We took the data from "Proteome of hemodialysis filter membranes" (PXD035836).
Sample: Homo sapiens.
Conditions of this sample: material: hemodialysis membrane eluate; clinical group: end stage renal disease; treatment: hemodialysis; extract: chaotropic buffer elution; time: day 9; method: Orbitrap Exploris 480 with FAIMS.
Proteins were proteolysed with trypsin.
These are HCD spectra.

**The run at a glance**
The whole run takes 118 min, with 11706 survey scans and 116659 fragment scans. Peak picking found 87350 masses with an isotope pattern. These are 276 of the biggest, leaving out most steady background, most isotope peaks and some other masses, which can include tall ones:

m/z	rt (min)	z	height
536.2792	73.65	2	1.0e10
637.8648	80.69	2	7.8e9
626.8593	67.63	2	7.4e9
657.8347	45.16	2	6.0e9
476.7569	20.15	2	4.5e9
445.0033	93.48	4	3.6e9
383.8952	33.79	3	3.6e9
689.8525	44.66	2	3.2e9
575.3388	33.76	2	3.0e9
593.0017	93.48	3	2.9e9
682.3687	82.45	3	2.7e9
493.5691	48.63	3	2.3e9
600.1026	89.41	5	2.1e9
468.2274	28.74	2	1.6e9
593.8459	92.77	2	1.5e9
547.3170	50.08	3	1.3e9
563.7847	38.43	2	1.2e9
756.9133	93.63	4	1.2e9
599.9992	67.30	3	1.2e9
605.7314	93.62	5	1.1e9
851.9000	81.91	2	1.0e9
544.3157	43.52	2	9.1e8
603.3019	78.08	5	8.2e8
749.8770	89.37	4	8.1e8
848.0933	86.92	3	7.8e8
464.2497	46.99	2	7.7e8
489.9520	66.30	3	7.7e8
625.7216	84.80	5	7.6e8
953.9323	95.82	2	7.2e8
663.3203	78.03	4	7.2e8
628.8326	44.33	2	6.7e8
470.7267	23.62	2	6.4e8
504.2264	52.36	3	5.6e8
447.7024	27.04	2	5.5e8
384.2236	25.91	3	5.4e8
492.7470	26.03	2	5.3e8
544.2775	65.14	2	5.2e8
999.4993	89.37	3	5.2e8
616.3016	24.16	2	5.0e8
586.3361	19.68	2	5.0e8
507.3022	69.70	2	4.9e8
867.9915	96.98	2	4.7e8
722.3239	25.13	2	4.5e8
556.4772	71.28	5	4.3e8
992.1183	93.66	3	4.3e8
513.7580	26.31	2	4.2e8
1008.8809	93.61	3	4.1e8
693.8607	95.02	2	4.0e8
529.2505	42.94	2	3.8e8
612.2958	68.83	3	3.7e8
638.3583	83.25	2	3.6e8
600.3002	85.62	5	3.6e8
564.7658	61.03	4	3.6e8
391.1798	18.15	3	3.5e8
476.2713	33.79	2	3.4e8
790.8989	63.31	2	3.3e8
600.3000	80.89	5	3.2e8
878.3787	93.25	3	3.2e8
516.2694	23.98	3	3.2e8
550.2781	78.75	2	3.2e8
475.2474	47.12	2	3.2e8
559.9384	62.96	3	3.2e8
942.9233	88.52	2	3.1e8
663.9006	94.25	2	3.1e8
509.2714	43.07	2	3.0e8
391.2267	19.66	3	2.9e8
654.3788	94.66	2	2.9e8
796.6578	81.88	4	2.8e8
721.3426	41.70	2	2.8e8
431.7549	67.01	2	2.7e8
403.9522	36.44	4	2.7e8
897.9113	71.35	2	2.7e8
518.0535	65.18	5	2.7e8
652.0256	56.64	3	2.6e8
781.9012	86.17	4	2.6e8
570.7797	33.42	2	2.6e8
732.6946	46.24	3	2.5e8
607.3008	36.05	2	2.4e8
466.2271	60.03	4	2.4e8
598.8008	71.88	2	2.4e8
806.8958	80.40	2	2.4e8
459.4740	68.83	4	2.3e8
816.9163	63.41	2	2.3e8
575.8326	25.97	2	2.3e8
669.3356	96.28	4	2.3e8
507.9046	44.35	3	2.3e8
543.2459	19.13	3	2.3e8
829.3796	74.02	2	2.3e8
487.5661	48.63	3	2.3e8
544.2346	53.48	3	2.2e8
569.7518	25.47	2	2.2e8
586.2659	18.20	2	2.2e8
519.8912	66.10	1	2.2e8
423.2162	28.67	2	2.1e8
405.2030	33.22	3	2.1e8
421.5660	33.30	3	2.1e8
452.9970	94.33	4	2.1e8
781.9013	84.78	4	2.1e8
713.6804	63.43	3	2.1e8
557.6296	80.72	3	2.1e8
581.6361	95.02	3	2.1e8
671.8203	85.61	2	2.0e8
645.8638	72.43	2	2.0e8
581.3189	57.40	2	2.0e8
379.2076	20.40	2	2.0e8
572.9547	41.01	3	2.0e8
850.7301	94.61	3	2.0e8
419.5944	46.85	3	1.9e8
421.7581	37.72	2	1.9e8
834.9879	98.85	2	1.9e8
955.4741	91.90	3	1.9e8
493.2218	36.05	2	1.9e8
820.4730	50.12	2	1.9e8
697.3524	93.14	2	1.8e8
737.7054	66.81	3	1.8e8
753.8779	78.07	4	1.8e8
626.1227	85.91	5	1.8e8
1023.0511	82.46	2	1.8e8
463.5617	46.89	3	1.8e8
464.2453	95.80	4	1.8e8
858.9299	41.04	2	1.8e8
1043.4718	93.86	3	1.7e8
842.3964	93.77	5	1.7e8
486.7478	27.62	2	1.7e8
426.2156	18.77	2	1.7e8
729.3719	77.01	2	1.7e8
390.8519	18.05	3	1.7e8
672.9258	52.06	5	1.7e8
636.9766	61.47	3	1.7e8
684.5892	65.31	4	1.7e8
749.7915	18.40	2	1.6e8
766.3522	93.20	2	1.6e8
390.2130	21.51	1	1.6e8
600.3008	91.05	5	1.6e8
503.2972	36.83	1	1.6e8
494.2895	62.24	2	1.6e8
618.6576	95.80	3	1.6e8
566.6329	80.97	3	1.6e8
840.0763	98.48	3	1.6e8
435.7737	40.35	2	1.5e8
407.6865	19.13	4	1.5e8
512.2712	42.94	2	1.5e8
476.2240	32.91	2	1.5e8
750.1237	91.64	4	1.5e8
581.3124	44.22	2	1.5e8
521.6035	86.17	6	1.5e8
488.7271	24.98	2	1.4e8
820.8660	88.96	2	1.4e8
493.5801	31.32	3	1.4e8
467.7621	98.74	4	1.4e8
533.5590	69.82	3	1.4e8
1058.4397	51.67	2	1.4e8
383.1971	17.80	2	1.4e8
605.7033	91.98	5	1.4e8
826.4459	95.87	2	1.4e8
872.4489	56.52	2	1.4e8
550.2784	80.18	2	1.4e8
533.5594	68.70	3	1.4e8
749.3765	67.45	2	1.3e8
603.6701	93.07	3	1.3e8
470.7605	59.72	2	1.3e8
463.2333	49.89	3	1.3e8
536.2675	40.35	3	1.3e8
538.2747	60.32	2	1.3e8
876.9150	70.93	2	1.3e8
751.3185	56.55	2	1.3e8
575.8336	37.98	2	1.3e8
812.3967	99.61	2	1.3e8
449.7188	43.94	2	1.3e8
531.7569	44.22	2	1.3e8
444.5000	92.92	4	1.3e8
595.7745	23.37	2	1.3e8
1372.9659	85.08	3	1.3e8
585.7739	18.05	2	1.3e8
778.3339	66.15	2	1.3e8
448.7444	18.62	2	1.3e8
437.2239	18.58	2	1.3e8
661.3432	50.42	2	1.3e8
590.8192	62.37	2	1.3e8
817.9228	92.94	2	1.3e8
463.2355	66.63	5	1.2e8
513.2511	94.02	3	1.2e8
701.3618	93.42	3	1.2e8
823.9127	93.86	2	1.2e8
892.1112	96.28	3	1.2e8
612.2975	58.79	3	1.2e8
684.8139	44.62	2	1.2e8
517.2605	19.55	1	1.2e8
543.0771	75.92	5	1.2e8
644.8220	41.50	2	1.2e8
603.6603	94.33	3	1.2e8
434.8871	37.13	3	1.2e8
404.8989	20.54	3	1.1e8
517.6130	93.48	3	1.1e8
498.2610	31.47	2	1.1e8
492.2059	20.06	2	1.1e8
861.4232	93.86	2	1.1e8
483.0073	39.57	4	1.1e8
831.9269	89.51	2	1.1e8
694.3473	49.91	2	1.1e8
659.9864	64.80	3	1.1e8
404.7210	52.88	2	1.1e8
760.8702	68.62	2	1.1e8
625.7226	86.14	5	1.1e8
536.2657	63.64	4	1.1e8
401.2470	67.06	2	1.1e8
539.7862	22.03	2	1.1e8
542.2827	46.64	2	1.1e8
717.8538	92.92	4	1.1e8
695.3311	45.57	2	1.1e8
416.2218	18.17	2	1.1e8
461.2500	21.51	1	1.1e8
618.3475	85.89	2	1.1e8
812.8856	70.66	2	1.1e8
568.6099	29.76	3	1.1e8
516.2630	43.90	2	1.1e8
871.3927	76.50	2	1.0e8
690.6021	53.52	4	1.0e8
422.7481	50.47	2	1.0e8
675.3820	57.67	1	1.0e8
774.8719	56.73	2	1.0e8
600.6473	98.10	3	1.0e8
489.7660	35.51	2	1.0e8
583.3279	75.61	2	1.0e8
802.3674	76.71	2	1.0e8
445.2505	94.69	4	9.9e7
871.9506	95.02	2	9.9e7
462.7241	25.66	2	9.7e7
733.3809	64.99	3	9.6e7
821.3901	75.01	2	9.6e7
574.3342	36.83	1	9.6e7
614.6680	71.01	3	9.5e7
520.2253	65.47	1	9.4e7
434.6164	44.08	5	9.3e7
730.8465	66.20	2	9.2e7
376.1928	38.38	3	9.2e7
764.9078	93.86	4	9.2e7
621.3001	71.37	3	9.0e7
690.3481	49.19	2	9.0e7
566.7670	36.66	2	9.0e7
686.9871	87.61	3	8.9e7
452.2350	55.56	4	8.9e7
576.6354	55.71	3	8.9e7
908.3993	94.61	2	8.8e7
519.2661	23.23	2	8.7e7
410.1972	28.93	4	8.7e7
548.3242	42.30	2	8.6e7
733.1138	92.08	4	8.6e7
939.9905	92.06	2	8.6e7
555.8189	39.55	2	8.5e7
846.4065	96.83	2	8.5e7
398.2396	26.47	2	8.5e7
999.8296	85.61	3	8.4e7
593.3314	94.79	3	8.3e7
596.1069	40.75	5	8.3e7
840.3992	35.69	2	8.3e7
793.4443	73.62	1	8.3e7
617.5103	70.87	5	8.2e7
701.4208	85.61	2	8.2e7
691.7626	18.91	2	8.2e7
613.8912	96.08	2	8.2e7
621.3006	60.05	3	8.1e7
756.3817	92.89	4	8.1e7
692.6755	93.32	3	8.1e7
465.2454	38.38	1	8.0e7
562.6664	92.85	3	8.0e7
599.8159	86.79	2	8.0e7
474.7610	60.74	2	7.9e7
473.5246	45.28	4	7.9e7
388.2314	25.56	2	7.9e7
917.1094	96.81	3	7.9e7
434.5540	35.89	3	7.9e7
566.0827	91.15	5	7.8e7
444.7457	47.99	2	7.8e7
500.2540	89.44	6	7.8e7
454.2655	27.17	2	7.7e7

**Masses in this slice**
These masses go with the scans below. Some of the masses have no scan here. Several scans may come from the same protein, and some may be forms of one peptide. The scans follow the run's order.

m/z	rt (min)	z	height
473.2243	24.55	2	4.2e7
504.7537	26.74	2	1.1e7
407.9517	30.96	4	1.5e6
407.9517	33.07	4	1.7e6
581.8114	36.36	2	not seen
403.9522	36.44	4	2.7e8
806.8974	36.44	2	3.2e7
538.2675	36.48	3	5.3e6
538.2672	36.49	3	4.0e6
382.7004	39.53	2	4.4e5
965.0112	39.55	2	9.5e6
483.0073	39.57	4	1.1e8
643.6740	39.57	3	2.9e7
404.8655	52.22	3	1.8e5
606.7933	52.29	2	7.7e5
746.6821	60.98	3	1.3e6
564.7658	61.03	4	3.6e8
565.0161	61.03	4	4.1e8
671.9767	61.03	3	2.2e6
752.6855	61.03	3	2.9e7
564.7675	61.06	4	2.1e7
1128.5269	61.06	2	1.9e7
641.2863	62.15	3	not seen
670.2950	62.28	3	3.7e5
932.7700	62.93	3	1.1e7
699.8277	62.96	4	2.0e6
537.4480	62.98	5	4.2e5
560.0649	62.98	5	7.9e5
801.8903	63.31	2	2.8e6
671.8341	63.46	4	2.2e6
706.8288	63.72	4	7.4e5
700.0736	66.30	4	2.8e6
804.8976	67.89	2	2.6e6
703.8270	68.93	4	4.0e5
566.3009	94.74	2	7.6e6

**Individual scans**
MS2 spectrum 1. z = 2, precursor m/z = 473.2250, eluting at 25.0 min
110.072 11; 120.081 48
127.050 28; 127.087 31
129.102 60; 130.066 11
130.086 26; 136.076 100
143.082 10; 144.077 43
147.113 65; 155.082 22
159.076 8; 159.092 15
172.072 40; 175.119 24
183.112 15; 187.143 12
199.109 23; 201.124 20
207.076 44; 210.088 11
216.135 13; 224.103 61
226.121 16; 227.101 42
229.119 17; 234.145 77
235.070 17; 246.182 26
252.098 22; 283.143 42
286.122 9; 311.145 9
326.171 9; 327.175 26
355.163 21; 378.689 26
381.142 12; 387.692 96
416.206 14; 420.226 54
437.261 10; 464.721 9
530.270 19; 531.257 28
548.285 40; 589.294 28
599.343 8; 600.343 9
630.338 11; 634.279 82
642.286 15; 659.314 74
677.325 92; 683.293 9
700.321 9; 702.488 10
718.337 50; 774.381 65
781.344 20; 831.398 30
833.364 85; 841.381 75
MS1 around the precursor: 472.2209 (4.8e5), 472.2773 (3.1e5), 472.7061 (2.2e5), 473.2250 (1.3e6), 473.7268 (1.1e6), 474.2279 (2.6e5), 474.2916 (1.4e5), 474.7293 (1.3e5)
Proposed peptides:
  NGPEQWSK	secure, 99%
Fragment assignments:
127.087  int GP-CO
129.102  y1-H2O
130.086  y1-NH3
144.077  a2
147.113  y1
155.082  int GP
159.092  imm(W)
172.072  b2
199.109  int PE-CO
216.135  y2-H2O
227.101  int PE
234.145  y2
252.098  b3-NH3
355.163  int PEQ
378.689  y6-H2O++
381.142  b4-NH3
387.692  y6++
416.206  y7++
420.226  y3
530.270  y4-H2O
531.257  y4-NH3
548.285  y4
659.314  y5-H2O
677.325  y5
774.381  y6
831.398  y7

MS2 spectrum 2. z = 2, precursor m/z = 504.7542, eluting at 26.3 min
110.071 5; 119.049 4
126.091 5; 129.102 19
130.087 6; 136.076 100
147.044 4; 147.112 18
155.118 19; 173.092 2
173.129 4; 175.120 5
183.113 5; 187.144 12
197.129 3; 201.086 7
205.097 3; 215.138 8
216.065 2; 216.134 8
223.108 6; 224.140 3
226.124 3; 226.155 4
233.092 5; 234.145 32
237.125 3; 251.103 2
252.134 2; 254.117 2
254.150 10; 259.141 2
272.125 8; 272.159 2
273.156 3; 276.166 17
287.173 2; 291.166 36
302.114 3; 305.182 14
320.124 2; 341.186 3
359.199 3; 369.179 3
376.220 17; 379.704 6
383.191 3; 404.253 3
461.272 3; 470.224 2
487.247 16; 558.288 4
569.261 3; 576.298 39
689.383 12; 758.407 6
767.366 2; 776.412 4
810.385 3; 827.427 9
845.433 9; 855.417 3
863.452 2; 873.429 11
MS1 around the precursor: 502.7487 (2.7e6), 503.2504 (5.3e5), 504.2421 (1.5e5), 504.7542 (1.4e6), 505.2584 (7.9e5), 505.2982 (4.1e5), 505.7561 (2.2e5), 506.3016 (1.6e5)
Proposed peptides:
  YS[Dehydrated]SLAEAASK	uncertain, 45%
  YSS[Dehydrated]LAEAASK	uncertain, 40%
Localization is not certain.
Fragment assignments, taking the likeliest candidate:
129.102  y1-H2O
130.087  y1-NH3
136.076  imm(Y)
147.112  y1
173.092  int AE-CO
201.086  int AE
205.097  a2
216.134  y2-H2O
233.092  b2
234.145  y2
254.150  int SLA-H2O
272.125  int AEA
272.159  int SLA
287.173  y3-H2O
302.114  b3-H2O
305.182  y3
320.124  b3
376.220  y4
379.704  y8-H2O++
487.247  y5-H2O
558.288  y6-H2O
576.298  y6
689.383  y7
758.407  y8-H2O
776.412  y8
827.427  y9-H2O
845.433  y9

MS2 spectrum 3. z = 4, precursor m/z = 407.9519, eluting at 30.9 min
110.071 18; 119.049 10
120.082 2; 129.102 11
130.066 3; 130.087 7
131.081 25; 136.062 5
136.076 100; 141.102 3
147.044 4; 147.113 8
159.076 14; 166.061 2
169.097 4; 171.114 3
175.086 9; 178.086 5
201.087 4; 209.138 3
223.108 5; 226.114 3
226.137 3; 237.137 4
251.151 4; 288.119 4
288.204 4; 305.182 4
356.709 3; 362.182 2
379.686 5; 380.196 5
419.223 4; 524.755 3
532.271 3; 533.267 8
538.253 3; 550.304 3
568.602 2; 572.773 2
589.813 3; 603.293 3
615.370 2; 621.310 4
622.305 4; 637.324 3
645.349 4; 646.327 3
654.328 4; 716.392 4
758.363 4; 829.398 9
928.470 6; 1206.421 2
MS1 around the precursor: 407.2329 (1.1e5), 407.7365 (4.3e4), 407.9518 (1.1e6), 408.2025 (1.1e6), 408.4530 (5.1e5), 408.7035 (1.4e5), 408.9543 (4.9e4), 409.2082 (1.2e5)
Proposed peptides:
  YSAELHVAHW[Oxidation]NSAK	favoured, 75%
Fragment assignments:
110.071  imm(H)
129.102  y1-H2O
130.087  y1-NH3
131.081  int SA-CO
136.076  imm(Y)
147.113  y1
159.076  int SA
171.114  int VA
201.087  int AE
223.108  a2
237.137  int HV
251.151  int LH
288.119  int SAE
305.182  y3
362.182  int ELH-H2O
379.686  y6++
380.196  int ELH
419.223  y4
524.755  y9-NH3++
533.267  y9++
589.813  y10++
603.293  y5-H2O
621.310  y5
654.328  y11++
758.363  y6
829.398  y7
928.470  y8

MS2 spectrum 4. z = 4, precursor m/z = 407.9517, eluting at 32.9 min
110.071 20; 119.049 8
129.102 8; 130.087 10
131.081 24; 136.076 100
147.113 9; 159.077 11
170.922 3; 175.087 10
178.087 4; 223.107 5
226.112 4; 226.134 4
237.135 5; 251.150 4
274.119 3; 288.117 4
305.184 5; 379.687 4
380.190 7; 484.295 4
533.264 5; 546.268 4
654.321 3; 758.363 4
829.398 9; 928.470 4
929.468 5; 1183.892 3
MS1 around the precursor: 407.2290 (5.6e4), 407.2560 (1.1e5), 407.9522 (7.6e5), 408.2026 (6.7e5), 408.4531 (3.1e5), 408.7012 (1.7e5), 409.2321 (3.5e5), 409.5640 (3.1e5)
Proposed peptides:
  YSAELHVAHW[Oxidation]NSAK	uncertain, 60%
  YSAELHVAH[Oxidation]WNSAK	outside chance, 15%
Localization is not certain.
Fragment assignments, taking the likeliest candidate:
110.071  imm(H)
129.102  y1-H2O
130.087  y1-NH3
131.081  int SA-CO
136.076  imm(Y)
147.113  y1
159.077  int SA
223.107  a2
237.135  int HV
251.150  int LH
305.184  y3
379.687  y6++
533.264  y9++
546.268  b5-H2O
654.321  y11++
758.363  y6
829.398  y7
928.470  y8
929.468  y8 13C

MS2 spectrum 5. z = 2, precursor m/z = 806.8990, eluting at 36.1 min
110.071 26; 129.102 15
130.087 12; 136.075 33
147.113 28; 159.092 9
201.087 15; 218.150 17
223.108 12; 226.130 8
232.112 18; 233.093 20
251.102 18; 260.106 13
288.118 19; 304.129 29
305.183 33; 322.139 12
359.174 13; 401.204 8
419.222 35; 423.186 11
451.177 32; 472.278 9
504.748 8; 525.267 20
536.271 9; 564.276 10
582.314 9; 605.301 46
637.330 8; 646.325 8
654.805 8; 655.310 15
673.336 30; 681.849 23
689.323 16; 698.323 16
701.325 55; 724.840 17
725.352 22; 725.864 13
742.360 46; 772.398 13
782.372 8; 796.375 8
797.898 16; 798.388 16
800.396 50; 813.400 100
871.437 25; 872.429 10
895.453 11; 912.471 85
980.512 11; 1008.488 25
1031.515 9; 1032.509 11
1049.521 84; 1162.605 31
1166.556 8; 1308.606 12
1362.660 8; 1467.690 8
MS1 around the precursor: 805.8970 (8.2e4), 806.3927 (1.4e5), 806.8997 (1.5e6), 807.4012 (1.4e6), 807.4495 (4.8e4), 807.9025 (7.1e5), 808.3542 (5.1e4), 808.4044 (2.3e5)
Proposed peptides:
  YSAELHVAHWNSAK	secure, 99%
Fragment assignments:
110.071  imm(H)
129.102  y1-H2O
130.087  y1-NH3
136.075  imm(Y)
147.113  y1
159.092  imm(W)
201.087  int AE
218.150  y2
223.108  a2
233.093  b2-H2O
251.102  b2
288.118  int SAE
304.129  b3-H2O
305.183  y3
322.139  b3
401.204  int SAEL
419.222  y4
423.186  a4
451.177  b4
504.748  b9++
525.267  y9++
536.271  a5
564.276  b5
605.301  y5
637.330  y11-H2O++
646.325  y11++
654.805  b11++
673.336  y12-NH3++
681.849  y12++
689.323  b12-H2O++
698.323  b12++
701.325  b6
724.840  b13-H2O++
725.352  y13++
742.360  y6
772.398  a7
782.372  b7-H2O
796.375  y7-NH3
797.898  prec-H2O++
798.388  prec-NH3++
800.396  b7
813.400  y7
871.437  b8
895.453  y8-NH3
912.471  y8
1008.488  b9
1031.515  y9-H2O
1032.509  y9-NH3
1049.521  y9
1162.605  y10
1308.606  b11

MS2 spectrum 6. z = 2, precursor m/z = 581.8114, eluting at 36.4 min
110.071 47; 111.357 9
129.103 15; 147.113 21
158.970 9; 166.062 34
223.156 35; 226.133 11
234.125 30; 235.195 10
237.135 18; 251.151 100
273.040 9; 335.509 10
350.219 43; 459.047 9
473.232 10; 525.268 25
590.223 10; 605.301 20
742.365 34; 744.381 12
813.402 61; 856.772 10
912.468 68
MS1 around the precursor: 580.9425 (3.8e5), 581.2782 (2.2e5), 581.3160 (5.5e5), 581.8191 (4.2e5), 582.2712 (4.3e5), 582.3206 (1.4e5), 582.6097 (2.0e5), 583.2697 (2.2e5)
Compared with scan 5, this peptide measures about 450.18 Da lighter. Shared peaks include that scan's y1, y5, y6, y7, y8 and y9++. Moved by the same mass: that scan's b6 to 251.151 (b2 here), b7 to 350.219 (b3 here).
Proposed peptides:
  LHVAHWNSAK	secure, 99%
Fragment assignments:
110.071  imm(H)
129.103  y1-H2O
147.113  y1
223.156  a2
237.135  int HV
251.151  b2
350.219  b3
525.268  y9++
605.301  y5
742.365  y6
813.402  y7
912.468  y8

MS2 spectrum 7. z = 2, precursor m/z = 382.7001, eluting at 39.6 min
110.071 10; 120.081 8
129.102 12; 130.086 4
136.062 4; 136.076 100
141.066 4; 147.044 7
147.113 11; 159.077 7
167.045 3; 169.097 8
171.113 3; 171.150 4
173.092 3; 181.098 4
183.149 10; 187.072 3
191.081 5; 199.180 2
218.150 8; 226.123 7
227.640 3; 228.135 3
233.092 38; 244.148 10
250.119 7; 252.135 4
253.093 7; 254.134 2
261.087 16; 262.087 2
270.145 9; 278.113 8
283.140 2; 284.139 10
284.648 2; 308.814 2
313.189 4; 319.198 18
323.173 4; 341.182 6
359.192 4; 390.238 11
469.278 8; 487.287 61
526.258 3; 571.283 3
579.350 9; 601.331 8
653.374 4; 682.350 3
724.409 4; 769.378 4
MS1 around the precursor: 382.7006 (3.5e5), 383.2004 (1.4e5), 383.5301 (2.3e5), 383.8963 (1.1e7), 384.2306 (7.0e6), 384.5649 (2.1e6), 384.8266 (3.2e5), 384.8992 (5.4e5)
Proposed peptides:
  YNPATAK	secure, 99%
Fragment assignments:
129.102  y1-H2O
130.086  y1-NH3
136.076  imm(Y)
147.113  y1
169.097  int PA
173.092  int AT
218.150  y2
244.148  y5++
250.119  a2
252.135  int PAT-H2O
261.087  b2-NH3
270.145  int PAT
278.113  b2
283.140  int NPA
319.198  y3
341.182  int PATA
390.238  y4
469.278  y5-H2O
487.287  y5
601.331  y6

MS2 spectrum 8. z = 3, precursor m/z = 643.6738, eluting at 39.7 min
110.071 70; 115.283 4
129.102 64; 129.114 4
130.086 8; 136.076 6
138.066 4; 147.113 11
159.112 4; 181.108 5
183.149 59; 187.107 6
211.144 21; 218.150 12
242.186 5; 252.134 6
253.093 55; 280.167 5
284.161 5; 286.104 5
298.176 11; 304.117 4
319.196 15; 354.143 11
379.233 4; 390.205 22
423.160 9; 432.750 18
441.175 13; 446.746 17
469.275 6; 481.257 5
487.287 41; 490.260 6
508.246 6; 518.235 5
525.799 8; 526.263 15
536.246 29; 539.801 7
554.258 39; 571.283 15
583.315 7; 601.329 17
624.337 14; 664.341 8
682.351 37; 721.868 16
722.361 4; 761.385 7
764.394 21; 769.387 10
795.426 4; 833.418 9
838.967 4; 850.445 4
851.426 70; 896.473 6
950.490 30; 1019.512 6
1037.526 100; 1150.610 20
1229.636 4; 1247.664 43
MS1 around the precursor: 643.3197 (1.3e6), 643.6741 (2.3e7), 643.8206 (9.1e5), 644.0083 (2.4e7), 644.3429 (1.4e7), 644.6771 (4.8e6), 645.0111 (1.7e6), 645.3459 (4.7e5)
Compared with scan 7, the neutral mass is about 1164.61 Da heavier. Recurring here: that scan's y1, y2, y3, y5 and y6.
Proposed peptides:
  HDTSLKPISVSYNPATAK	secure, 99%
Fragment assignments:
110.071  imm(H)
129.102  y1-H2O
130.086  y1-NH3
136.076  imm(Y)
147.113  y1
183.149  int PI-CO
187.107  y4-NH3++
211.144  int PI
218.150  y2
242.186  int LK
253.093  b2
280.167  int PIS-H2O
298.176  int PIS
319.196  y3
354.143  b3
390.205  b7++
423.160  b4-H2O
441.175  b4
446.746  b8++
469.275  y5-H2O
481.257  b9-H2O++
487.287  y5
490.260  b9++
526.263  a5
536.246  b5-H2O
539.801  b10++
554.258  b5
583.315  b11++
601.329  y6
624.337  y12++
664.341  b6-H2O
682.351  b6
721.868  b13++
761.385  b7-H2O
764.394  y7
833.418  y8-H2O
838.967  y16++
851.426  y8
896.473  y17++
950.490  y9
1019.512  y10-H2O
1037.526  y10
1150.610  y11
1229.636  y12-H2O
1247.664  y12

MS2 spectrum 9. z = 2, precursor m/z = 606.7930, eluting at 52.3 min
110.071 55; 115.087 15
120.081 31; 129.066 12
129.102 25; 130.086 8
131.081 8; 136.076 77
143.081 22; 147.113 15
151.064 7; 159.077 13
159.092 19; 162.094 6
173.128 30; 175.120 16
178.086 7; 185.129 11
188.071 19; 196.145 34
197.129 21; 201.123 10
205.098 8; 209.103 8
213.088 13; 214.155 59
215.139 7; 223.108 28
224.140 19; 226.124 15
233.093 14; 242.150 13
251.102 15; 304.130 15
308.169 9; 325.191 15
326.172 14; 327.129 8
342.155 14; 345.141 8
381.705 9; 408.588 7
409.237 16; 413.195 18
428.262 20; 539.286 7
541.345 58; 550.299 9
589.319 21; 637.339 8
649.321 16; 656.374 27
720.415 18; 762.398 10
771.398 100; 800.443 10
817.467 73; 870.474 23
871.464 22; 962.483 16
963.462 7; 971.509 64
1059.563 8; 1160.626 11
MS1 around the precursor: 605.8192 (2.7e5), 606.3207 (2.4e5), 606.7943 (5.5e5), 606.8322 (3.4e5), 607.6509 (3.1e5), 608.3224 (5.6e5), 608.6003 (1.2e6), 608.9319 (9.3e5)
Compared with scan 5, the neutral mass is about 400.21 Da lighter. Shared peaks include scan 5's b2. Moved by the same mass: scan 5's y6 to 342.155 (y2 here), y7 to 413.195 (y3 here), y9 to 649.321 (y5 here), y10 to 762.398 (y6 here).
Proposed peptides:
  YSAELHVAHW	probable, 85%
Fragment assignments:
110.071  imm(H)
136.076  imm(Y)
159.092  imm(W)
205.098  y1
223.108  a2
233.093  b2-H2O
251.102  b2
304.130  b3-H2O
308.169  int HVA
342.155  y2
381.705  y6++
413.195  y3
649.321  y5
762.398  y6
962.483  y8

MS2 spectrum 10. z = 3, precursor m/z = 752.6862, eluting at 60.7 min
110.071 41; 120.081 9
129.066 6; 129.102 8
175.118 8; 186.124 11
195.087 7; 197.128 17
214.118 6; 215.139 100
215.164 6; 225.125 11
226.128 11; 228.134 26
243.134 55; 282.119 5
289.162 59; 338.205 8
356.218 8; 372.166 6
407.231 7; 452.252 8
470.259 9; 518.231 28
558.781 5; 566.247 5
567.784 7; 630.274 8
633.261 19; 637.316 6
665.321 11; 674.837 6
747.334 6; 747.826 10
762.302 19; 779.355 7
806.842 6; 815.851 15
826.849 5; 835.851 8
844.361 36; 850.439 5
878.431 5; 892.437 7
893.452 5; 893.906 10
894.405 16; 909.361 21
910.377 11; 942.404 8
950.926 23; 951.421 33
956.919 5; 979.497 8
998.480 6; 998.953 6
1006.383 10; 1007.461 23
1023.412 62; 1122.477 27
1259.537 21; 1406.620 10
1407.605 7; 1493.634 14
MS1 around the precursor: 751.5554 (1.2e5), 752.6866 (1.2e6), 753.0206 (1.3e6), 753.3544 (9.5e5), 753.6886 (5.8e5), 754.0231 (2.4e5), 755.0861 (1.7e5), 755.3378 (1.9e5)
Proposed peptides:
  EIINVGHSFHVNFEDNDNR	secure, 99%
Fragment assignments:
110.071  imm(H)
120.081  imm(F)
175.118  y1
186.124  int NV-CO
195.087  int GH
214.118  int NV
215.139  a2
225.125  b2-H2O
228.134  int IN
243.134  b2
282.119  int GHS
289.162  y2
338.205  b3-H2O
356.218  b3
372.166  int HSF
452.252  b4-H2O
470.259  b4
518.231  y4
558.781  b10-H2O++
567.784  b10++
630.274  y10++
633.261  y5
747.334  y12++
762.302  y6
806.842  y13-H2O++
815.851  y13++
835.851  y14-NH3++
844.361  y14++
850.439  b8
893.906  y15++
894.405  y15++ 13C
909.361  y7
942.404  y16-NH3++
950.926  y16++
951.421  y16++ 13C
979.497  b9-H2O
998.953  y17-NH3++
1006.383  y8-NH3
1007.461  y17++
1023.412  y8
1122.477  y9
1259.537  y10
1406.620  y11
1493.634  y12

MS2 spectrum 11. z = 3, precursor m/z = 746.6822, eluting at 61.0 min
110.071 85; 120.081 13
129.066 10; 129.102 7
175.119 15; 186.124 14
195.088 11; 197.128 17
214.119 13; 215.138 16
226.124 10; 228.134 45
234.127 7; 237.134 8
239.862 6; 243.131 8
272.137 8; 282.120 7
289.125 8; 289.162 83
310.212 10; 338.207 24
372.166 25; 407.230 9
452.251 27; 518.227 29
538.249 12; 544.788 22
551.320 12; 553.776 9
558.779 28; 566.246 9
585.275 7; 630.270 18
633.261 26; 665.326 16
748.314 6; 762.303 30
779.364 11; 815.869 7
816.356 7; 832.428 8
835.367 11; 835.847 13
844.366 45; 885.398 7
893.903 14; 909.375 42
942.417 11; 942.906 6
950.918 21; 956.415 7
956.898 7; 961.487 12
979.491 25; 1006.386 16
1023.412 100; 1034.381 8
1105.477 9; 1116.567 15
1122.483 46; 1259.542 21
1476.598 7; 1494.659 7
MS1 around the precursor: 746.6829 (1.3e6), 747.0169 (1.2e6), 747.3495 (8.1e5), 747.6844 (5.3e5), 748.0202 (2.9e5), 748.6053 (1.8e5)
Relative to scan 10, the neutral mass is about 18.01 Da lighter. The peaks in common include that scan's y8, y9, y10, y10++, y13++, y14++, y15++ and y16++. Shifted by that mass, divided by the ion's charge: scan 10's b3 to 338.207, b4 to 452.251, b8 to 832.428, b10++ to 558.779.
Proposed peptides:
  [Glu->pyro-Glu]-EIINVGHSFHVNFEDNDNR	favoured, 75%
Fragment assignments:
110.071  imm(H)
120.081  imm(F)
175.119  y1
186.124  int NV-CO
195.088  int GH
197.128  a2
214.119  int NV
228.134  int IN
237.134  int HV
272.137  y2-NH3
282.120  int GHS
289.162  y2
310.212  a3
338.207  b3
372.166  int HSF
452.251  b4
518.227  y4
551.320  b5
558.779  b10++
630.270  y10++
633.261  y5
762.303  y6
815.869  y13++
832.428  b8
835.367  y14-H2O++
835.847  y14-NH3++
844.366  y14++
885.398  y15-NH3++
893.903  y15++
909.375  y7
942.417  y16-NH3++
950.918  y16++
961.487  b9-H2O
979.491  b9
1006.386  y8-NH3
1023.412  y8
1116.567  b10
1122.483  y9
1259.542  y10
1476.598  y12-NH3

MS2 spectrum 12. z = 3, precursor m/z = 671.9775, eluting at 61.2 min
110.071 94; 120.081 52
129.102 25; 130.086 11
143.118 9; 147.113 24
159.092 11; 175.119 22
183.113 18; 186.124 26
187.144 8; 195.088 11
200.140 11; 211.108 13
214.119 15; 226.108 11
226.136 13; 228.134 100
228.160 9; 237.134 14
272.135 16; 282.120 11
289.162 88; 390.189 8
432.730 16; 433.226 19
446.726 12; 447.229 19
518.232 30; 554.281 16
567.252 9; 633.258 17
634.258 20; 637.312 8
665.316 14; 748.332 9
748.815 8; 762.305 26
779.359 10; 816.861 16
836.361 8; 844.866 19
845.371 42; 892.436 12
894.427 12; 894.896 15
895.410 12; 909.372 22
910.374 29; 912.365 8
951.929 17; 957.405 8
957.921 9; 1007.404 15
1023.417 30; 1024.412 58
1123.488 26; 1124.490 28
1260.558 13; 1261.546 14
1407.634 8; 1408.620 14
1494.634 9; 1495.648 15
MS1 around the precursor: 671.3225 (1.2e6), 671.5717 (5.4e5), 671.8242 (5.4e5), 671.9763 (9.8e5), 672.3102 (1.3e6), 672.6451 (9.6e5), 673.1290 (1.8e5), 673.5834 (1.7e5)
Compared with scan 10, this peptide measures about 242.13 Da lighter. The two peak together, so the shorter may have broken off the longer in the ion source. The peaks in common include that scan's y1, y2, y4, y5, y6, y7 and y8. Shifted by that mass, divided by the ion's charge: scan 10's b4 to 228.134 (b2 here), b10++ to 446.726 (b8++ here).
Proposed peptides:
  INVGHSFHVNFEDNDNR	secure, 99%
Fragment assignments:
110.071  imm(H)
120.081  imm(F)
175.119  y1
186.124  int NV-CO
195.088  int GH
200.140  a2
211.108  b2-NH3
214.119  int NV
228.134  b2
237.134  int HV
272.135  y2-NH3
282.120  int GHS
289.162  y2
446.726  b8++
518.232  y4
633.258  y5
762.305  y6
892.436  b8
909.372  y7
1023.417  y8

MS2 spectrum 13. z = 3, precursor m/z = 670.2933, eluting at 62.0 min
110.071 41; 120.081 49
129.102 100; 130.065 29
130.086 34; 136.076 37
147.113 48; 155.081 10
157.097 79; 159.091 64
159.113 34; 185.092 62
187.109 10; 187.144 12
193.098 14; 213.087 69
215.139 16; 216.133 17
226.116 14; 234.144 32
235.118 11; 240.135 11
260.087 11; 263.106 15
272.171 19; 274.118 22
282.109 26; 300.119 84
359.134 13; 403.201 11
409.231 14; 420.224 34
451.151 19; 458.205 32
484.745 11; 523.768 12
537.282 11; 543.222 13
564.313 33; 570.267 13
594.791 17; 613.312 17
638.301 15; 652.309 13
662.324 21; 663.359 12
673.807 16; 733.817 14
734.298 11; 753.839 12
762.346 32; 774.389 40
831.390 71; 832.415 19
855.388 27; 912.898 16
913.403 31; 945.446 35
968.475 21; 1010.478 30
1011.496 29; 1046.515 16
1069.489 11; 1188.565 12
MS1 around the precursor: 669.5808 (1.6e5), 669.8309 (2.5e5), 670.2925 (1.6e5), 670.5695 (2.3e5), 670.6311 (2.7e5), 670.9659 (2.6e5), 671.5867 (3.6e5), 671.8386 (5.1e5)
Compared with scan 1, this peptide measures about 1063.42 Da heavier. The peaks in common include scan 1's y1, y2, y3, y6 and y7.
Proposed peptides:
  SPDWGYDDKNGPEQWSK	secure, 99%
Fragment assignments:
129.102  y1-H2O
130.086  y1-NH3
136.076  imm(Y)
147.113  y1
155.081  int GP
157.097  a2
159.091  imm(W)
185.092  b2
213.087  int PD
216.133  y2-H2O
234.144  y2
274.118  int WS
282.109  b3-H2O
300.119  b3
359.134  int DWG
403.201  y3-NH3
420.224  y3
451.151  int GYDD
537.282  y9++
543.222  b5
594.791  y10++
652.309  y11++
733.817  y12++
753.839  y13-NH3++
762.346  y13++
774.389  y6
831.390  y7
855.388  y14++
912.898  y15++
913.403  y15++ 13C
945.446  y8
1188.565  y10

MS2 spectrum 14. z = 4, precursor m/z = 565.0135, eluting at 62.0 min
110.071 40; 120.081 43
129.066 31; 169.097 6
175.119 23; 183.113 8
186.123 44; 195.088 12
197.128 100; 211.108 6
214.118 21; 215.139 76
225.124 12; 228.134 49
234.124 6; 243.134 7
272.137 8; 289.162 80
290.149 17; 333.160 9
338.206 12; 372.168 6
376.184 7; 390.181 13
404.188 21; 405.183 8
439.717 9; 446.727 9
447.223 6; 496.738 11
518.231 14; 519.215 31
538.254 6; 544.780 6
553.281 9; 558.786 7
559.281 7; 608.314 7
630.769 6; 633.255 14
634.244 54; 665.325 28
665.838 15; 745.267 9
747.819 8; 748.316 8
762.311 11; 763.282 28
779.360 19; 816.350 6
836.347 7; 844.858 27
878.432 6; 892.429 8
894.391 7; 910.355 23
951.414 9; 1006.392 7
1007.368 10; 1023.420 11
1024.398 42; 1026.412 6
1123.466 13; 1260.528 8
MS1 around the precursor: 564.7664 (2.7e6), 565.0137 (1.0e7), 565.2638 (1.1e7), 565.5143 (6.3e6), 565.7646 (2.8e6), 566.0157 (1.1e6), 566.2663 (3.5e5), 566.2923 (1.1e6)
Against scan 10, this peptide measures about 0.99 Da heavier. The peaks in common include that scan's b2, y1 and y2. Moved by the same mass: that scan's y4 to 519.215, y5 to 634.244, y6 to 763.282, y7 to 910.355, y8 to 1024.398.
Proposed peptides:
  EIINVGHSFHVNFEDN[Deamidated]DNR	probable, 95%
Fragment assignments:
110.071  imm(H)
120.081  imm(F)
175.119  y1
186.123  int NV-CO
195.088  int GH
214.118  int NV
215.139  a2
225.124  b2-H2O
228.134  int IN
243.134  b2
272.137  y2-NH3
289.162  y2
338.206  b3-H2O
372.168  int HSF
404.188  y3
519.215  y4
558.786  b10-H2O++
559.281  b10-NH3++
608.314  b11-H2O++
630.769  y10++
634.244  y5
665.838  b12-NH3++
745.267  y6-H2O
747.819  y12++
748.316  y12++ 13C
763.282  y6
816.350  y13++
836.347  y14-NH3++
844.858  y14++
894.391  y15++
910.355  y7
951.414  y16++
1006.392  y8-H2O
1007.368  y8-NH3
1024.398  y8
1123.466  y9
1260.528  y10

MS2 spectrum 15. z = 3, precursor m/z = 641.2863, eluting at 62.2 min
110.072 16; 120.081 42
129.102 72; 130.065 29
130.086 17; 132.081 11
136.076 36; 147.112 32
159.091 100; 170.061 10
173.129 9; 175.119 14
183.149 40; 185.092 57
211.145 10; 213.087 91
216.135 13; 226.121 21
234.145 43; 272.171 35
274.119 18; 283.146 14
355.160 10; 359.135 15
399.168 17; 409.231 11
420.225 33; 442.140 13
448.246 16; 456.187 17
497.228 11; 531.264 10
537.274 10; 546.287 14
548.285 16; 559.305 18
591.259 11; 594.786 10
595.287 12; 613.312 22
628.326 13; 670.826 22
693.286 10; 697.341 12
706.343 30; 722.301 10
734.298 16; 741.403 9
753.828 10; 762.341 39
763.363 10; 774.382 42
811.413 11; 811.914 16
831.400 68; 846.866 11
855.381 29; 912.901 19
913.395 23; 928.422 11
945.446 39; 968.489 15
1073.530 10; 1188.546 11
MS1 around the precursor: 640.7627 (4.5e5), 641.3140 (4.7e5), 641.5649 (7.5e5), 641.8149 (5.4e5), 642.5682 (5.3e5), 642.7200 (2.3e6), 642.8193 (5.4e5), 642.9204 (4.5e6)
Against scan 13, this peptide measures about 87.02 Da lighter. Recurring here: scan 13's y7, y8, y9++, y10, y10++, y13++, y14++ and y15++.
Proposed peptides:
  PDWGYDDKNGPEQWSK	secure, 99%
Fragment assignments:
129.102  y1-H2O
130.086  y1-NH3
136.076  imm(Y)
147.112  y1
159.091  imm(W)
185.092  a2
213.087  b2
216.135  y2-H2O
234.145  y2
274.119  int WS
355.160  int PEQ
359.135  int DWG
399.168  b3
420.225  y3
456.187  b4
531.264  y4-NH3
537.274  y9++
548.285  y4
594.786  y10++
595.287  y10++ 13C
753.828  y13-NH3++
762.341  y13++
774.382  y6
831.400  y7
846.866  y14-NH3++
855.381  y14++
912.901  y15++
913.395  y15++ 13C
928.422  y8-NH3
945.446  y8
1073.530  y9
1188.546  y10

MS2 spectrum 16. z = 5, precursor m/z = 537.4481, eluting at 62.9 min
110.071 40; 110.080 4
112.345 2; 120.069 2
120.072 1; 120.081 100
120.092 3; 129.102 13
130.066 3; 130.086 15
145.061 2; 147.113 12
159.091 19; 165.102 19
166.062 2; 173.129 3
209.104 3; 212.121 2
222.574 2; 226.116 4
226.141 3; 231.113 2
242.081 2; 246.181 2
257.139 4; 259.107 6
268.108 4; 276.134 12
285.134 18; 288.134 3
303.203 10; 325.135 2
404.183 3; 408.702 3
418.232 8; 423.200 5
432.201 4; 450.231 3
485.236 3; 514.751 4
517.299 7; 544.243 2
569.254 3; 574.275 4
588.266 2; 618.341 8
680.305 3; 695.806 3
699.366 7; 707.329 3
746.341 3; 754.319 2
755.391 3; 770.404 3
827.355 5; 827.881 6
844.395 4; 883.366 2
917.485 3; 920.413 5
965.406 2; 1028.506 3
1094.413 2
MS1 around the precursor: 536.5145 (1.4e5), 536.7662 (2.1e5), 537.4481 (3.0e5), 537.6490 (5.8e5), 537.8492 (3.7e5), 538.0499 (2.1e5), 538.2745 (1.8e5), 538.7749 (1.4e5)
Proposed peptides:
  FQFHFHWGSTNEHGSEHTVDGVK	secure, 99%
Fragment assignments:
110.071  imm(H)
120.081  imm(F)
129.102  y1-H2O
130.086  y1-NH3
145.061  int GS
147.113  y1
159.091  imm(W)
246.181  y2
257.139  int FH-CO
259.107  b2-NH3
276.134  b2
285.134  int FH
303.203  y3
418.232  y4
423.200  b3
432.201  y12+++
514.751  y10++
517.299  y5
544.243  b8++
574.275  y11-H2O++
618.341  y6
707.329  b5
746.341  y14-H2O++
755.391  y7
827.355  b6-NH3
844.395  b6
920.413  y17++
1028.506  y10

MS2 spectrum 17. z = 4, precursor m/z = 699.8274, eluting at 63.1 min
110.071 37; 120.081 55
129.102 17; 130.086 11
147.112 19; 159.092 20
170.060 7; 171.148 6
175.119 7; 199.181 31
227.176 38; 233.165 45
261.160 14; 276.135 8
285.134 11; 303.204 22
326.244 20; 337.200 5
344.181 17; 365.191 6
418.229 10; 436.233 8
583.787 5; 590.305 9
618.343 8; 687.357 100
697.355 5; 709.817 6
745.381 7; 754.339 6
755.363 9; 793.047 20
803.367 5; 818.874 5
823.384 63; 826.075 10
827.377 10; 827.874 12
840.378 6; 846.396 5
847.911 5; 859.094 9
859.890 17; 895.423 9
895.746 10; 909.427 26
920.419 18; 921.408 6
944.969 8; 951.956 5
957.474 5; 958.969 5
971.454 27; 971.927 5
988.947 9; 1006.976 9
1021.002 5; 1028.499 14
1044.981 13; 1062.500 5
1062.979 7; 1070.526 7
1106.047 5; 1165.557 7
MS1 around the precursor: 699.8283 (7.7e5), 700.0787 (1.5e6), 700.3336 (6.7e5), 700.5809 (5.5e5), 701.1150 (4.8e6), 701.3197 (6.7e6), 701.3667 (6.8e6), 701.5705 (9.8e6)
Against scan 16, the neutral mass is about 113.08 Da heavier. The two peak together, so the shorter may have broken off the longer in the ion source. The peaks in common include that scan's y1, y3, y4, y6, y10 and y17++. Shifted by that mass: that scan's b6 to 957.474 (b7 here).
Proposed peptides:
  LFQFHFHWGSTNEHGSEHTVDGVK	secure, 99%
Fragment assignments:
110.071  imm(H)
120.081  imm(F)
129.102  y1-H2O
130.086  y1-NH3
147.112  y1
159.092  imm(W)
233.165  a2
261.160  b2
303.204  y3
418.229  y4
618.343  y6
754.339  y20+++
755.363  y14++
803.367  y21+++
818.874  y16-NH3++
827.377  y16++
827.874  y16++ 13C
920.419  y17++
957.474  b7
988.947  y18++
1028.499  y10
1165.557  y11

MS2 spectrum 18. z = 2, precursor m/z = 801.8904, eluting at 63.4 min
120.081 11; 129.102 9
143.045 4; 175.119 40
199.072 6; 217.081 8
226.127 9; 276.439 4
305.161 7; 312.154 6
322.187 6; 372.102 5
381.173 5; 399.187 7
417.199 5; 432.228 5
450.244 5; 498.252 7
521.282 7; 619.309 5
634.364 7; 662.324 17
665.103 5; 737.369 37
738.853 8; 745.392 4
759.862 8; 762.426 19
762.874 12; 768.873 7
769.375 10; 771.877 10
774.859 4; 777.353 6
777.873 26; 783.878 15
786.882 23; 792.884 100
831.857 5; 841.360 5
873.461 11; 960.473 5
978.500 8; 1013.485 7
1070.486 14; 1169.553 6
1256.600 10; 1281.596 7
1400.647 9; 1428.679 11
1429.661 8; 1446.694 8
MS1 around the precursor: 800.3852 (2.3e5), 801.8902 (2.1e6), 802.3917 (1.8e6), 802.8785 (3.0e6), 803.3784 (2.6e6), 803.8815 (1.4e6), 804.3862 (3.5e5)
Proposed peptides:
  ESISVSSEQLAQFR, carrying a sodium ion in place of a proton (+21.982 Da) at an undetermined site	probable, 90%
Fragment assignments:
120.081  imm(F)
175.119  y1
199.072  b2-H2O
217.081  b2
305.161  y2-NH3
312.154  b3-H2O
322.187  y2
399.187  b4-H2O
417.199  b4
450.244  y3
498.252  b5-H2O
521.282  y4
634.364  y5
737.369  y13++
745.392  y6-NH3
762.426  y6
792.884  prec-H2O++
841.360  b8
1070.486  y9-NH3
1169.553  y10-NH3
1256.600  y11-NH3
1281.596  b12
1428.679  b13

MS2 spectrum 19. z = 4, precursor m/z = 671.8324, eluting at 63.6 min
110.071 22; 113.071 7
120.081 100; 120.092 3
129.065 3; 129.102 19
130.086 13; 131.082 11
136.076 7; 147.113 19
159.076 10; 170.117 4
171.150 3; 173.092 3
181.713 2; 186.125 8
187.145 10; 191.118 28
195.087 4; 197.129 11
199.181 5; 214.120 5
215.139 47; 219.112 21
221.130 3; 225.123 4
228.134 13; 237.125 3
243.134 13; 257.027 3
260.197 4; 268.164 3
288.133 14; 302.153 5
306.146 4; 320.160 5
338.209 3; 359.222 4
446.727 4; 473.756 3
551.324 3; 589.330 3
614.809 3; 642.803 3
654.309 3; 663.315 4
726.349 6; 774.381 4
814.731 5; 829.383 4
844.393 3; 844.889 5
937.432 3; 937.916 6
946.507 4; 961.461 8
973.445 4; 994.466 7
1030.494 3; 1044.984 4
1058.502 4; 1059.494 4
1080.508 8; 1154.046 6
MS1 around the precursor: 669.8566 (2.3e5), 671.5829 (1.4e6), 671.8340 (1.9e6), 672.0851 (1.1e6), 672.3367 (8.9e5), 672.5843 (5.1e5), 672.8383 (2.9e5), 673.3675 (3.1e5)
Against scan 14, this peptide measures about 427.28 Da heavier. The peaks in common include scan 14's b2. Moved by the same mass, divided by the ion's charge: that scan's y4 to 946.507 (y8 here), y10++ to 844.393 (y14++ here), y12++ to 961.461 (y16++ here), y14++ to 1058.502 (y18++ here).
Proposed peptides:
  EIINVGHSFHVNFEDNDN[Deamidated]RSVLK	uncertain, 60%
  EIINVGHSFHVNFEDN[Deamidated]DNRSVLK	outside chance, 25%
Localization is not certain.
Fragment assignments, taking the likeliest candidate:
110.071  imm(H)
120.081  imm(F)
129.102  y1-H2O
130.086  y1-NH3
147.113  y1
186.125  int NV-CO
195.087  int GH
214.120  int NV
215.139  a2
225.123  b2-H2O
228.134  int IN
243.134  b2
260.197  y2
338.209  b3-H2O
359.222  y6++
473.756  y8++
551.324  b5-H2O
726.349  y12++
814.731  y21+++
844.393  y14++
844.889  y14++ 13C
946.507  y8
961.461  y16++
1058.502  y18++

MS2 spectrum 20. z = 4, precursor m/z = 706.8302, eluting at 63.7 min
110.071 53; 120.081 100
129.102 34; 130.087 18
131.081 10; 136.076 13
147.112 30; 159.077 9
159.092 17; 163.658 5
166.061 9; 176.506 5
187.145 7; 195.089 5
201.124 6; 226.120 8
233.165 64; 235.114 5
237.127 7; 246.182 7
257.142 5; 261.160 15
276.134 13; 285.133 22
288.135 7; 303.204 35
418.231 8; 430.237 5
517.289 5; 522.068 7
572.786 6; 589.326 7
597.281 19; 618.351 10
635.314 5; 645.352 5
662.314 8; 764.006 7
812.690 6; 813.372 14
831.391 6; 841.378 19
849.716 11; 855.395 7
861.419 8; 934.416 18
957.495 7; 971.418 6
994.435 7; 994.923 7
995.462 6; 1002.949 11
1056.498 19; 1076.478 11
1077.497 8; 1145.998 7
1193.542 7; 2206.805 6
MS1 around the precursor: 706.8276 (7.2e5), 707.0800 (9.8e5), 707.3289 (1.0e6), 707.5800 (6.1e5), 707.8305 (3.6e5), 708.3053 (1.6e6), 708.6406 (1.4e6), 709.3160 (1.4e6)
Relative to scan 17, the neutral mass is about 28.01 Da heavier. The peaks in common include that scan's b2, y1, y3, y4 and y6. Moved by the same mass, divided by the ion's charge: that scan's y10 to 1056.498, y11 to 1193.542, y16++ to 841.378, y17++ to 934.416, y18++ to 1002.949.
Proposed peptides:
  LFQFHFHWGSTNEHGS[Formyl]EHTVDGVK	favoured, 80%
Fragment assignments:
110.071  imm(H)
120.081  imm(F)
129.102  y1-H2O
130.087  y1-NH3
147.112  y1
159.092  imm(W)
195.089  int HG
201.124  int TV
233.165  a2
246.182  y2
257.142  int FH-CO
261.160  b2
276.134  int FQ
285.133  int FH
303.204  y3
418.231  y4
597.281  y11++
618.351  y6
812.690  y21+++
841.378  y16++
855.395  y22+++
934.416  y17++
994.435  y18-NH3++
1002.949  y18++
1056.498  y10
1076.478  y19++
1145.998  b19-NH3++
1193.542  y11

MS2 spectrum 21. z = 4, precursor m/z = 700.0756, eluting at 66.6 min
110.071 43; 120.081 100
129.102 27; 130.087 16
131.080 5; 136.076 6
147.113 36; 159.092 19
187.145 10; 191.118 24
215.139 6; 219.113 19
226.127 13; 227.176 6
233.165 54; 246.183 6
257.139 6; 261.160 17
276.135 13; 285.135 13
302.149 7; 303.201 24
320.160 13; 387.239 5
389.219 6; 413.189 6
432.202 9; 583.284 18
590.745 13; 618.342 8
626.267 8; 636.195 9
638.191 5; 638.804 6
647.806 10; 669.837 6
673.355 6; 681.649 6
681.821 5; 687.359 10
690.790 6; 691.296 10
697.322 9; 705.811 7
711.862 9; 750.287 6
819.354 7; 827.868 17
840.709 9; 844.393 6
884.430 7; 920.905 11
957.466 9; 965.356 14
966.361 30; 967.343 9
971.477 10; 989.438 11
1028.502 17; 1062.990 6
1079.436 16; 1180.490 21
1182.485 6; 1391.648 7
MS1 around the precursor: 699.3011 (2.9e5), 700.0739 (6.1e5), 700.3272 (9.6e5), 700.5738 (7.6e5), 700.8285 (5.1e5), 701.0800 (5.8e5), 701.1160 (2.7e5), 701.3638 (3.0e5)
Relative to scan 17, this peptide measures about 0.99 Da heavier. The peaks in common include that scan's b2, b7, y1, y3, y6 and y10. Moved by the same mass, divided by the ion's charge: that scan's y16++ to 827.868, y17++ to 920.905, y18++ to 989.438.
Proposed peptides:
  LFQFHFHWGSTN[Deamidated]EHGSEHTVDGVK	probable, 95%
Fragment assignments:
110.071  imm(H)
120.081  imm(F)
129.102  y1-H2O
130.087  y1-NH3
147.113  y1
159.092  imm(W)
233.165  a2
246.183  y2
257.139  int FH-CO
261.160  b2
276.135  int FQ
285.135  int FH
303.201  y3
389.219  b3
432.202  y12+++
583.284  y11++
618.342  y6
638.804  y12-H2O++
647.806  y12++
673.355  b5
819.354  y16-NH3++
827.868  y16++
884.430  y8
920.905  y17++
957.466  b7
971.477  y9
989.438  y18++
1028.502  y10
1062.990  y19++

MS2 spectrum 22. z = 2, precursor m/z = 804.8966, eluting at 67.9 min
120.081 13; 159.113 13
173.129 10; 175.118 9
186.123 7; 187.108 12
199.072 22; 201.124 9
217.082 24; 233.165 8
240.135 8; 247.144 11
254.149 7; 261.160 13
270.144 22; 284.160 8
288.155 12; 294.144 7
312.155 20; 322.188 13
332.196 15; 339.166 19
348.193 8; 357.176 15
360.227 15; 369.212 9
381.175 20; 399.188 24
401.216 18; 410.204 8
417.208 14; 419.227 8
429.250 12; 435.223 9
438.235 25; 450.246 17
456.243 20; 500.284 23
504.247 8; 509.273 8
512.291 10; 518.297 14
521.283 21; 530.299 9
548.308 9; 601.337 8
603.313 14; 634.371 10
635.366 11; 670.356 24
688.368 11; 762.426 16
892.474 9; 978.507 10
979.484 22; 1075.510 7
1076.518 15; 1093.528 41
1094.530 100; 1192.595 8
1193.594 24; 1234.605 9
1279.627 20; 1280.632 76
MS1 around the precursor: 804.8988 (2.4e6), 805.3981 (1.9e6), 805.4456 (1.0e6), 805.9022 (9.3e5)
Compared with scan 18, the neutral mass is about 6.01 Da heavier. Recurring here: scan 18's b2, y1, y2, y3, y4, y5 and y6.
Proposed peptides:
  ESISVS[Formyl]SEQLAQFR	probable, 85%
Fragment assignments:
120.081  imm(F)
175.118  y1
199.072  b2-H2O
217.082  b2
270.144  int SIS-H2O
288.155  int SIS
312.155  b3-H2O
322.188  y2
399.188  b4-H2O
450.246  y3
521.283  y4
634.371  y5
762.426  y6
978.507  y8
1075.510  y9-H2O
1093.528  y9
1192.595  y10
1279.627  y11

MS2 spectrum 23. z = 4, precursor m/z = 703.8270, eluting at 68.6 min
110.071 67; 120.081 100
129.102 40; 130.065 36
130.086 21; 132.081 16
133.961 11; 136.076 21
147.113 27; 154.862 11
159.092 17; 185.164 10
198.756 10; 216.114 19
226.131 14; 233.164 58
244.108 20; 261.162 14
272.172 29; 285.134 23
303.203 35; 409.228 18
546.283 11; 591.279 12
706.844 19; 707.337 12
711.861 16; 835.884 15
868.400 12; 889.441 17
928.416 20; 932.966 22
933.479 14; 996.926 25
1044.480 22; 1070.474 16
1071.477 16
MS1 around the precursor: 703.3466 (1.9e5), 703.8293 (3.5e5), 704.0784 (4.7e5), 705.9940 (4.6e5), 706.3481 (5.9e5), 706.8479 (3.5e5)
Proposed peptides:
  LFQFHFHWGSTNEHGSEH[Oxidation]TVDGVK	outside chance, 30%
Fragment assignments:
110.071  imm(H)
120.081  imm(F)
129.102  y1-H2O
130.086  y1-NH3
147.113  y1
159.092  imm(W)
216.114  int WG-CO
233.164  a2
244.108  int WG
261.162  b2
285.134  int FH
303.203  y3
591.279  y11++
928.416  y17++
996.926  y18++
1044.480  y10
1070.474  y19++

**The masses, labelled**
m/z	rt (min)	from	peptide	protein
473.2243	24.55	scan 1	NGPEQWSK	CA1
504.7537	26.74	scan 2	YS[Dehydrated]SLAEAASK (site uncertain)	CA1
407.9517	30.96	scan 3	YSAELHVAHW[Oxidation]NSAK (uncertain)	CA1, if the peptide is right
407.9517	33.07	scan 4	YSAELHVAHW[Oxidation]NSAK (uncertain)	CA1, if the peptide is right
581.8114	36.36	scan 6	LHVAHWNSAK	CA1
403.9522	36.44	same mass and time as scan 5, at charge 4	YSAELHVAHWNSAK	CA1
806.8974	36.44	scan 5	YSAELHVAHWNSAK	CA1
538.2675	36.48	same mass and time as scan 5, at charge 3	YSAELHVAHWNSAK	CA1
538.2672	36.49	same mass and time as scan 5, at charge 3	YSAELHVAHWNSAK	CA1
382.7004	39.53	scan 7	YNPATAK	CA1
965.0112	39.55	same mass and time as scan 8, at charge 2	HDTSLKPISVSYNPATAK	CA1
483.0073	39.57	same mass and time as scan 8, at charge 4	HDTSLKPISVSYNPATAK	CA1
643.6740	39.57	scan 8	HDTSLKPISVSYNPATAK	CA1
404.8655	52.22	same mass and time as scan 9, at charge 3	YSAELHVAHW	CA1
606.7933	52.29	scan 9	YSAELHVAHW	CA1
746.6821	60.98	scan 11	[Glu->pyro-Glu]-EIINVGHSFHVNFEDNDNR (uncertain)	CA1, if the peptide is right
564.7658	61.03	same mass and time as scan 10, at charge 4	EIINVGHSFHVNFEDNDNR	CA1
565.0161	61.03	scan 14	EIINVGHSFHVNFEDN[Deamidated]DNR	CA1
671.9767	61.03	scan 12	INVGHSFHVNFEDNDNR	CA1
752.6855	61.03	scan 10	EIINVGHSFHVNFEDNDNR	CA1
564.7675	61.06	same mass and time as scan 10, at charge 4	EIINVGHSFHVNFEDNDNR	CA1
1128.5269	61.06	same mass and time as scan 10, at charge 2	EIINVGHSFHVNFEDNDNR	CA1
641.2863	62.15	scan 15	PDWGYDDKNGPEQWSK	CA1
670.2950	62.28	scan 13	SPDWGYDDKNGPEQWSK	CA1
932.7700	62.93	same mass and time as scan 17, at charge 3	LFQFHFHWGSTNEHGSEHTVDGVK	CA1
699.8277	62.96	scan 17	LFQFHFHWGSTNEHGSEHTVDGVK	CA1
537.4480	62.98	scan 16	FQFHFHWGSTNEHGSEHTVDGVK	CA1
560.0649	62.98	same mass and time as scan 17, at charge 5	LFQFHFHWGSTNEHGSEHTVDGVK	CA1
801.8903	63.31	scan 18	ESISVSSEQLAQFR and a sodium ion in place of a proton (+21.982 Da), position not fixed by the fragments	CA1
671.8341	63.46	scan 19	EIINVGHSFHVNFEDNDN[Deamidated]RSVLK (site uncertain)	CA1
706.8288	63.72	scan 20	LFQFHFHWGSTNEHGS[Formyl]EHTVDGVK (uncertain)	CA1, if the peptide is right
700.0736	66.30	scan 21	LFQFHFHWGSTN[Deamidated]EHGSEHTVDGVK	CA1
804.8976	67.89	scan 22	ESISVS[Formyl]SEQLAQFR	CA1
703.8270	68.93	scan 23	LFQFHFHWGSTNEHGSEH[Oxidation]TVDGVK (only a guess)	CA1, if the peptide is right
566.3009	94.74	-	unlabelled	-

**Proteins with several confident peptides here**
- Scans 1, 2, 5, 6, 7, 8, 9, 10, 12, 13, 14, 15, 16, 17, 18, 19, 21 and 22: 15 peptides of Carbonic anhydrase 1 (CA1, P00915). These scans cover residues 3-19, 41-81, 91-138 and 215-228 of its 261 residues. Scans 3, 4, 11, 20 and 23 may belong here too.